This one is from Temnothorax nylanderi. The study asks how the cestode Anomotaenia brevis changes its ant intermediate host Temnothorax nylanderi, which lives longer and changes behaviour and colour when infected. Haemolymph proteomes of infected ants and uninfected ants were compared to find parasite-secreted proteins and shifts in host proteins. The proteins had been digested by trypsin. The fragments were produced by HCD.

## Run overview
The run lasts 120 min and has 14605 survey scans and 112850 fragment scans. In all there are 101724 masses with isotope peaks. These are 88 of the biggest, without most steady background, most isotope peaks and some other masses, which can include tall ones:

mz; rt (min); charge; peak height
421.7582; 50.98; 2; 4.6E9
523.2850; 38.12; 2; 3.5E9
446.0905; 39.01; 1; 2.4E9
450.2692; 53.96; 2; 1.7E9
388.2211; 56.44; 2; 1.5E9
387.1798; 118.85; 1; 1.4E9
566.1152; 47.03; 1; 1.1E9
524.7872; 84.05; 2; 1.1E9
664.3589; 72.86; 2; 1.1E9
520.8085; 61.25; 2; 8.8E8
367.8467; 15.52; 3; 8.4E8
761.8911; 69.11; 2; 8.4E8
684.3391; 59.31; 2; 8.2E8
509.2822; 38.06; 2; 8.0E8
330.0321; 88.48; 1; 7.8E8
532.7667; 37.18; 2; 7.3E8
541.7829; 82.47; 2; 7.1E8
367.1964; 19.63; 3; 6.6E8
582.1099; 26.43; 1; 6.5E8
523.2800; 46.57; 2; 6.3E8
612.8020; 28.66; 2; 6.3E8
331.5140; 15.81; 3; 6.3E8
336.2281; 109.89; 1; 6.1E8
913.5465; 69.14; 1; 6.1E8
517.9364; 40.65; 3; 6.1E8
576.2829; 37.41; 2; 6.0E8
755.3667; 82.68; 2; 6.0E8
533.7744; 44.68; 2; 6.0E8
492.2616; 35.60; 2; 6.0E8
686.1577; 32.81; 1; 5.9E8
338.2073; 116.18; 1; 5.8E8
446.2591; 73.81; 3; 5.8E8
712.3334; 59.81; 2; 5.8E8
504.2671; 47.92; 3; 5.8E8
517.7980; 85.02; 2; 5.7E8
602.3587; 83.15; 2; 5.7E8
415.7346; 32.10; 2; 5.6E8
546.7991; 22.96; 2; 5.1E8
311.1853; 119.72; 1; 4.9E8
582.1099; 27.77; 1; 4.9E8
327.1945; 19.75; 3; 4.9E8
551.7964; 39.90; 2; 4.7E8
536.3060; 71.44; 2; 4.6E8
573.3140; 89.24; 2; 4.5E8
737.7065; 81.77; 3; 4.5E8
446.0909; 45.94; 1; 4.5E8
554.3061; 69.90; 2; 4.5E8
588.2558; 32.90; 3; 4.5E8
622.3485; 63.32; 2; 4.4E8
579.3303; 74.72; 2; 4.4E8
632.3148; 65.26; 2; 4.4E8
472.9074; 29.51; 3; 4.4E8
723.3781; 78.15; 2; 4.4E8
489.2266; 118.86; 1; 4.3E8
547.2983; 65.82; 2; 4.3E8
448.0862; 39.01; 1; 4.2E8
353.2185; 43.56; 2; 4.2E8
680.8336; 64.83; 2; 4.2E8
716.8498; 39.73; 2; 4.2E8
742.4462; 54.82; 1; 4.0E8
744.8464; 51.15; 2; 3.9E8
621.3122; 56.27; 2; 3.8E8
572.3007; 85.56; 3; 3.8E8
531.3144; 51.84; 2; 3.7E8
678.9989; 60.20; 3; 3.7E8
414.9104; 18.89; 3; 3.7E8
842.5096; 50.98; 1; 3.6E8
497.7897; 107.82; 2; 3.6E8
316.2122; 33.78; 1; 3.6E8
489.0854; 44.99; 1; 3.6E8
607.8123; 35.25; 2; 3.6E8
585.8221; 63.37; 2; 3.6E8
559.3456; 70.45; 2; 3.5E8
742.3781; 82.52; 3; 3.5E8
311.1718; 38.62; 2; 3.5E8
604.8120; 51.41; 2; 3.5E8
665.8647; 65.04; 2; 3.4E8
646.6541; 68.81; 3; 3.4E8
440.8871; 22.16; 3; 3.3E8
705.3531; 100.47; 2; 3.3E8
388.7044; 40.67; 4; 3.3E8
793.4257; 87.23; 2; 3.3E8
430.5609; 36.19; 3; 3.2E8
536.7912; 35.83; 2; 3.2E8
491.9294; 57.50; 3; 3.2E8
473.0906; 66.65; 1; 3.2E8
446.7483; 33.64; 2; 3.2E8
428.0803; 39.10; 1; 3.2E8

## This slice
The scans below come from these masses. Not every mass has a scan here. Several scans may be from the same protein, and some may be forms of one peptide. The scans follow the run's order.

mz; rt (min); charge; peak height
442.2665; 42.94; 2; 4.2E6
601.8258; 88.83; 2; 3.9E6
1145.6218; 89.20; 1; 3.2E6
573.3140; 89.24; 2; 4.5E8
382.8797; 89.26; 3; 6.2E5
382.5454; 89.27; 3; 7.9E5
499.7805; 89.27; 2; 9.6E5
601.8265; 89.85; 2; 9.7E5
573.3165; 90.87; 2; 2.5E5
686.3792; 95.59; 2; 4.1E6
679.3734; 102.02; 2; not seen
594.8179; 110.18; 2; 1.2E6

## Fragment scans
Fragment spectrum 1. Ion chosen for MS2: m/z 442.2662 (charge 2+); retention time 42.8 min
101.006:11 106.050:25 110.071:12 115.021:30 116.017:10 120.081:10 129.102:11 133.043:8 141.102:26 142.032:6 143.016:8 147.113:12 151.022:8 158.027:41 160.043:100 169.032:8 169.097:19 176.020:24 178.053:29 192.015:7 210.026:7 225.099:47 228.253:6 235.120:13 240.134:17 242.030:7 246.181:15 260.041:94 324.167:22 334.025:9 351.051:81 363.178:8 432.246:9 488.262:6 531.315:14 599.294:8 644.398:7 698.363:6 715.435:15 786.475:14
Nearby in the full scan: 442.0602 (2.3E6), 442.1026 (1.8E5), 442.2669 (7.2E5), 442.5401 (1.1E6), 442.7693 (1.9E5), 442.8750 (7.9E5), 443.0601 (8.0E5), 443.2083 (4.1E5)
Peptide call: PAAIVGEVK - 99%
From: Apolipophorins (DBV15_00558, A0A4S2KSG0, Temnothorax longispinosus)
Fragment matches: {"129.102": "y1-18", "141.102": "a2", "147.113": "y1", "169.097": "b2", "240.134": "b3", "246.181": "y2", "432.246": "y4", "531.315": "y5", "644.398": "y6", "715.435": "y7", "786.475": "y8"}

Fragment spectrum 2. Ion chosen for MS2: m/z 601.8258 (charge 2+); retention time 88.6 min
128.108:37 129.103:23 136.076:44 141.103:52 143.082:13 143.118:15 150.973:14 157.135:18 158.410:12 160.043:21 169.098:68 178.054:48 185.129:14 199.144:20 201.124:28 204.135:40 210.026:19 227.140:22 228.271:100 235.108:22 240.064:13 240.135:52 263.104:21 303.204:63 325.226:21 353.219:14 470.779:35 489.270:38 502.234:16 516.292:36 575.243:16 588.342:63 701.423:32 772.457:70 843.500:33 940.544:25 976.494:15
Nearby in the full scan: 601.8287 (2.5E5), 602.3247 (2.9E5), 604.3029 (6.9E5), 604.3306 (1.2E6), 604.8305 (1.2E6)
Peptide call: no confident match

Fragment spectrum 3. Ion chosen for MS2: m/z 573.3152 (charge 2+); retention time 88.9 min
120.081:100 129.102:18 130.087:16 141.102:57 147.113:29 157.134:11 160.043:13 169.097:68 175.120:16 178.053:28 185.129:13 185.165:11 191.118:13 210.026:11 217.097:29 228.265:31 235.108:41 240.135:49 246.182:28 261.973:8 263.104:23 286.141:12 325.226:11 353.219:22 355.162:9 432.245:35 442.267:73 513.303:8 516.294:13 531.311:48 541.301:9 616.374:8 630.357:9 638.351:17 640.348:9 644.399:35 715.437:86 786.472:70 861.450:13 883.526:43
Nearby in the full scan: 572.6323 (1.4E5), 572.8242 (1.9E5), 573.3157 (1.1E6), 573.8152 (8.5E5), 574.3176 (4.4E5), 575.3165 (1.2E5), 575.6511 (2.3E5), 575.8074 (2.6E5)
Relative to scan 1, this peptide measures about 262.10 Da heavier. Recurring here: that scan's y1, y2, y4, y5, y6, y7 and y8.
Peptide call: FDPAAIVGEVK - 99%
From: Apolipophorins (DBV15_00558, A0A4S2KSG0, Temnothorax longispinosus)
Fragment matches: {"120.081": "imm F", "129.102": "y1-18", "130.087": "y1-17", "141.102": "PA-28 internal", "147.113": "y1", "157.134": "AI-28 internal", "169.097": "PA internal", "185.129": "AI internal", "235.108": "a2", "240.135": "PAA internal", "246.182": "y2", "263.104": "b2", "286.141": "VGE internal", "353.219": "PAAI internal", "355.162": "DPAA internal", "432.245": "y4", "442.267": "y9(2+)", "513.303": "y5-18", "531.311": "y5", "644.399": "y6", "715.437": "y7", "786.472": "y8", "883.526": "y9"}

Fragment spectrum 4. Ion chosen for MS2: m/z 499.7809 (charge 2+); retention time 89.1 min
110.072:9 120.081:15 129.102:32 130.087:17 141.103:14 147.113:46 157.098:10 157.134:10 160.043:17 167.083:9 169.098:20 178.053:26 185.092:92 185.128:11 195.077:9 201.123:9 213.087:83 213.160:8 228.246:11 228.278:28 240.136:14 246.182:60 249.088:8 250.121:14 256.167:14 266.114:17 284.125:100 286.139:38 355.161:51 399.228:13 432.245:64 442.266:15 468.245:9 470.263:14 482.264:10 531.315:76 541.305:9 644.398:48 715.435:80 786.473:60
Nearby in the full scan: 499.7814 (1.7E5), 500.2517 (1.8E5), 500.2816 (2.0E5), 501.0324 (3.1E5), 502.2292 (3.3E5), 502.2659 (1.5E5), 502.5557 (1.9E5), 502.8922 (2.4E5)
Compared with scan 1, this peptide measures about 115.03 Da heavier. The peaks in common include that scan's y1, y2, y4, y5, y6, y7 and y8. Moved by the same mass: that scan's b2 to 284.125 (b3 here), b3 to 355.161 (b4 here).
Peptide call: DPAAIVGEVK - 99%
From: Apolipophorins (DBV15_00558, A0A4S2KSG0, Temnothorax longispinosus)
Fragment matches: {"129.102": "y1-18", "130.087": "y1-17", "141.103": "PA-28 internal", "147.113": "y1", "157.098": "VG internal", "157.134": "AI-28 internal", "169.098": "PA internal", "185.092": "a2", "185.128": "AI internal", "195.077": "b2-18", "213.087": "b2", "213.160": "IV internal", "240.136": "PAA internal", "246.182": "y2", "256.167": "AAI internal", "266.114": "b3-18", "284.125": "b3", "286.139": "VGE internal", "355.161": "b4", "432.245": "y4", "442.266": "y9(2+)", "468.245": "b5", "531.315": "y5", "644.398": "y6", "715.435": "y7", "786.473": "y8"}

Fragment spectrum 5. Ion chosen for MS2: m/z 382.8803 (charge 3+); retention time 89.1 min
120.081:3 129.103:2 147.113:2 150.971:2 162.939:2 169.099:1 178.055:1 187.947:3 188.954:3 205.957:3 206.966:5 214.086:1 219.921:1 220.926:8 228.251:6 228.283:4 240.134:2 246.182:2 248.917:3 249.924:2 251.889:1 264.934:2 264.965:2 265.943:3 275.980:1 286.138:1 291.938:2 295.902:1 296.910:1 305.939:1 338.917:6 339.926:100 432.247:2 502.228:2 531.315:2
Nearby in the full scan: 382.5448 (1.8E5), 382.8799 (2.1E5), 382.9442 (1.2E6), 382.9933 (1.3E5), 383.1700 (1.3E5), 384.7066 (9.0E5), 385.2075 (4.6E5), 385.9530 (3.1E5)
Peptide call: FDPAAIVGEVK via the M+1 peak - 80%
From: Apolipophorins (DBV15_00558, A0A4S2KSG0, Temnothorax longispinosus), if the peptide is right
Fragment matches: {"120.081": "imm F", "129.103": "y1-18", "147.113": "y1", "246.182": "y2", "432.247": "y4", "502.228": "b5", "531.315": "y5"}

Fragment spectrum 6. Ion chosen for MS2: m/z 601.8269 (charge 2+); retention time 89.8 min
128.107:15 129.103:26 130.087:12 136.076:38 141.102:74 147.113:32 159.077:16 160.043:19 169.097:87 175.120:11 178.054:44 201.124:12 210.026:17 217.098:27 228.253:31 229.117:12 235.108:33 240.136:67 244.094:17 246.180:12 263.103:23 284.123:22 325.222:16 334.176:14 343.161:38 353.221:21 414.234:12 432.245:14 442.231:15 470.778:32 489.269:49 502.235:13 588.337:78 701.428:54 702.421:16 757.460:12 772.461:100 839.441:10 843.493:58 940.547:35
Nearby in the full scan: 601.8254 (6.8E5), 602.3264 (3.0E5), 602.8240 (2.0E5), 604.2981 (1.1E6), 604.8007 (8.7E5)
Against scan 3, the neutral mass is about 57.02 Da heavier. The peaks in common include that scan's b2, y1 and y2. Moved by the same mass: scan 3's y4 to 489.269, y5 to 588.337, y6 to 701.428, y7 to 772.461, y8 to 843.493.
Peptide call: FDPAAIVGE[Carbamidomethyl]VK - 90%
From: Apolipophorins (DBV15_00558, A0A4S2KSG0, Temnothorax longispinosus)
Fragment matches: {"129.103": "y1-18", "130.087": "y1-17", "141.102": "PA-28 internal", "147.113": "y1", "169.097": "PA internal", "235.108": "a2", "240.136": "PAA internal", "244.094": "GE[Carbamidomethyl] internal", "246.180": "y2", "263.103": "b2", "284.123": "DPA internal", "343.161": "VGE[Carbamidomethyl] internal", "353.221": "PAAI internal", "414.234": "y3-18", "432.245": "y3", "442.231": "VGE[Carbamidomethyl]V internal", "470.778": "y9(2+)", "489.269": "y4", "502.235": "b5", "588.337": "y5", "701.428": "y6", "772.461": "y7", "843.493": "y8", "940.547": "y9"}

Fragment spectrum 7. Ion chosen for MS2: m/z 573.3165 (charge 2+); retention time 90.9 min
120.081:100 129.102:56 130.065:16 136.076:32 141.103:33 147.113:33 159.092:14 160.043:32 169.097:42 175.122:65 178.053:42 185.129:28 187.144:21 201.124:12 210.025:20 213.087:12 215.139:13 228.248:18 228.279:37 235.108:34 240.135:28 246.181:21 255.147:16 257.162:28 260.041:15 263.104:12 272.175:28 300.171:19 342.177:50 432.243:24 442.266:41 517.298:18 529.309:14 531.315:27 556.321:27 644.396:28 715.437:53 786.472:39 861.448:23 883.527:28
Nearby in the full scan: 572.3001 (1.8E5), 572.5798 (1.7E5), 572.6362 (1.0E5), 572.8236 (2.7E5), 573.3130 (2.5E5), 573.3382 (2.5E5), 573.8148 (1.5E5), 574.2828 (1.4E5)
The same precursor as scan 3, but 2 min later. The peaks in common include scan 3's y2, y4, y5, y6, y7, y8, y9 and y9(2+).
Peptide call: FDPAAIVGEVK - 99%
From: Apolipophorins (DBV15_00558, A0A4S2KSG0, Temnothorax longispinosus)
Fragment matches: {"120.081": "imm F", "129.102": "y1-18", "147.113": "y1", "235.108": "a2", "240.135": "PAA internal", "246.181": "y2", "263.104": "b2", "432.243": "y4", "442.266": "y9(2+)", "531.315": "y5", "644.396": "y6", "715.437": "y7", "786.472": "y8", "883.527": "y9"}

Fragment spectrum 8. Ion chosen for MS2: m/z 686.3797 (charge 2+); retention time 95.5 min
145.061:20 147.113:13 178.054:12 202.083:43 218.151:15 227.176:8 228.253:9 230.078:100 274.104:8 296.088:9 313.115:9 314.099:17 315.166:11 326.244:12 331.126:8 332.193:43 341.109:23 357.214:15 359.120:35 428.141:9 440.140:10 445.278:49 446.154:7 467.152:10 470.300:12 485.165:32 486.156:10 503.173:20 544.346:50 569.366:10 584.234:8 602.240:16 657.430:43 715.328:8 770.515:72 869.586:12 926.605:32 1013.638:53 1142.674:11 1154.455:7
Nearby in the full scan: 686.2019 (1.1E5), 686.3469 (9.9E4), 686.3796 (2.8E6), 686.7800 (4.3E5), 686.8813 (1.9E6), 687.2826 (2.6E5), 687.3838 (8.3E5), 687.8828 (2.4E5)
Peptide call: [Carbamidomethyl]-DGESGVLIVLNAK - 60% / D[Carbamidomethyl]GESGVLIVLNAK - 10%
From: Apolipophorins (DBV15_00558, A0A4S2KSG0, Temnothorax longispinosus), if the peptide is right
Fragment matches for the first candidate: {"145.061": "a1", "147.113": "y1", "202.083": "a2", "218.151": "y2", "227.176": "LI internal", "230.078": "b2", "274.104": "GES internal", "315.166": "y3-17", "326.244": "VLI internal", "331.126": "a3", "332.193": "y3", "341.109": "b3-18", "357.214": "SGVL internal", "359.120": "b3", "428.141": "b4-18", "445.278": "y4", "446.154": "b4", "485.165": "b5-18", "503.173": "b5", "544.346": "y5", "584.234": "b6-18", "602.240": "b6", "657.430": "y6", "715.328": "b7", "770.515": "y7", "869.586": "y8", "926.605": "y9", "1013.638": "y10", "1142.674": "y11"}

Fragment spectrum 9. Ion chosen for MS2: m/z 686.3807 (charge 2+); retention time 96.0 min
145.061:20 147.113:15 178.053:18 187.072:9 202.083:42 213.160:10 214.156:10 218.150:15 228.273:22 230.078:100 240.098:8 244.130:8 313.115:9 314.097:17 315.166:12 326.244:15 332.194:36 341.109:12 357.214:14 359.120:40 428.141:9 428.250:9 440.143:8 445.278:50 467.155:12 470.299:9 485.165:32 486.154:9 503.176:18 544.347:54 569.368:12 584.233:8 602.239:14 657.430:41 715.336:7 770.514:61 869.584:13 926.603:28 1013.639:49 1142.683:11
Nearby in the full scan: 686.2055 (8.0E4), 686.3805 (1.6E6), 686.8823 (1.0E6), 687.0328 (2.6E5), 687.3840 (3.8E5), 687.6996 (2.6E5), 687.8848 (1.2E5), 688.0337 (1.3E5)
Peptide call: [Carbamidomethyl]-DGESGVLIVLNAK - 65% / D[Carbamidomethyl]GESGVLIVLNAK - 10%
From: Apolipophorins (DBV15_00558, A0A4S2KSG0, Temnothorax longispinosus), if the peptide is right
Fragment matches for the first candidate: {"145.061": "a1", "147.113": "y1", "187.072": "GE internal", "202.083": "a2", "213.160": "VL internal", "218.150": "y2", "230.078": "b2", "244.130": "SGV internal", "315.166": "y3-17", "326.244": "VLI internal", "332.194": "y3", "341.109": "b3-18", "357.214": "SGVL internal", "359.120": "b3", "428.141": "b4-18", "428.250": "y4-17", "445.278": "y4", "485.165": "b5-18", "503.176": "b5", "544.347": "y5", "584.233": "b6-18", "602.239": "b6", "657.430": "y6", "770.514": "y7", "869.584": "y8", "926.603": "y9", "1013.639": "y10", "1142.683": "y11"}

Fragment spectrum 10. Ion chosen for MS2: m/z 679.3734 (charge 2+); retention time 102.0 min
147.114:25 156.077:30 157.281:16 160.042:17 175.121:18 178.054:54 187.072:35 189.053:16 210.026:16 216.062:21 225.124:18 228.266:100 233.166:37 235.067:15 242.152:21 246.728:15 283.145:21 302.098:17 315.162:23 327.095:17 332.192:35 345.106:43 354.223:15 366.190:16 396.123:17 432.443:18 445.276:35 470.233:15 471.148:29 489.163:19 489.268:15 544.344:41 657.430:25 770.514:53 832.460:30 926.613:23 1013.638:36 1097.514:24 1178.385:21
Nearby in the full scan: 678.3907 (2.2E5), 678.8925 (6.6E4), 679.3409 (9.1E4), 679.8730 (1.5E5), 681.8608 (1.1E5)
Peptide call: [Carbamyl]-DGESGVLIVLNAK - 85%
From: Apolipophorins (DBV15_00558, A0A4S2KSG0, Temnothorax longispinosus)
Fragment matches: {"147.114": "y1", "187.072": "GE internal", "216.062": "b2", "315.162": "y3-17", "327.095": "b3-18", "332.192": "y3", "345.106": "b3", "445.276": "y4", "471.148": "b5-18", "489.163": "b5", "544.344": "y5", "657.430": "y6", "770.514": "y7", "926.613": "y9", "1013.638": "y10"}

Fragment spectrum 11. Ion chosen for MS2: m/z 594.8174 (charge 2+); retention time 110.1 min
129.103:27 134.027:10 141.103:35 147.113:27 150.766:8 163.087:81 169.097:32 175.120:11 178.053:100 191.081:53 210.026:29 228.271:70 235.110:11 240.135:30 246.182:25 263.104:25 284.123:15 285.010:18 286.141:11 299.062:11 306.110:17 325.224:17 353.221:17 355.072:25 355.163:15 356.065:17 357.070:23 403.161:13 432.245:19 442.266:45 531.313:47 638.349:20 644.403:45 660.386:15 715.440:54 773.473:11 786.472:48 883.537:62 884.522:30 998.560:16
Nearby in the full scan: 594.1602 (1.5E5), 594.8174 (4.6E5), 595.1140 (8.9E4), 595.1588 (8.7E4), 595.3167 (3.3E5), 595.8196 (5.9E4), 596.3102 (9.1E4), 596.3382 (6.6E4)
Relative to scan 7, this peptide measures about 43.00 Da heavier. Shared peaks include scan 7's y2, y4, y5, y6, y7, y8, y9 and y9(2+). Shifted by that mass: that scan's b2 to 306.110.
Peptide call: [Carbamyl]-FDPAAIVGEVK - 90%
From: Apolipophorins (DBV15_00558, A0A4S2KSG0, Temnothorax longispinosus)
Fragment matches: {"129.103": "y1-18", "141.103": "PA-28 internal", "147.113": "y1", "163.087": "a1", "169.097": "PA internal", "191.081": "b1", "240.135": "PAA internal", "246.182": "y2", "284.123": "DPA internal", "286.141": "VGE internal", "306.110": "b2", "353.221": "PAAI internal", "355.163": "DPAA internal", "403.161": "b3", "432.245": "y4", "442.266": "y9(2+)", "531.313": "y5", "644.403": "y6", "715.440": "y7", "786.472": "y8", "883.537": "y9", "998.560": "y10"}

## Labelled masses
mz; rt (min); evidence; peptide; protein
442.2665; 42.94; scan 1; PAAIVGEVK; Apolipophorins (A0A4S2KSG0)
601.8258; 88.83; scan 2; unknown; -
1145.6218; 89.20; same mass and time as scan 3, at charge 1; FDPAAIVGEVK; Apolipophorins (A0A4S2KSG0)
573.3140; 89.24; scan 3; FDPAAIVGEVK; Apolipophorins (A0A4S2KSG0)
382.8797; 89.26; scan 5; FDPAAIVGEVK via the M+1 peak (uncertain); Apolipophorins (A0A4S2KSG0), if the peptide is right
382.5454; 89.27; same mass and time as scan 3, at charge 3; FDPAAIVGEVK; Apolipophorins (A0A4S2KSG0)
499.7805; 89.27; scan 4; DPAAIVGEVK; Apolipophorins (A0A4S2KSG0)
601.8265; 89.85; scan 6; FDPAAIVGE[Carbamidomethyl]VK; Apolipophorins (A0A4S2KSG0)
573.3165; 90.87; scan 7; FDPAAIVGEVK; Apolipophorins (A0A4S2KSG0)
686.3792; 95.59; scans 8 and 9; [Carbamidomethyl]-DGESGVLIVLNAK (uncertain); Apolipophorins (A0A4S2KSG0), if the peptide is right
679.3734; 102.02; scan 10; [Carbamyl]-DGESGVLIVLNAK; Apolipophorins (A0A4S2KSG0)
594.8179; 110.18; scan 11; [Carbamyl]-FDPAAIVGEVK; Apolipophorins (A0A4S2KSG0)

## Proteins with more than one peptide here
- Scans 1, 3, 4, 6, 7, 10 and 11: 4 peptides of Apolipophorins (DBV15_00558, A0A4S2KSG0, Temnothorax longispinosus). These scans cover residues 2082-2105 of its 3437 residues. Scans 5, 8 and 9 may belong here too.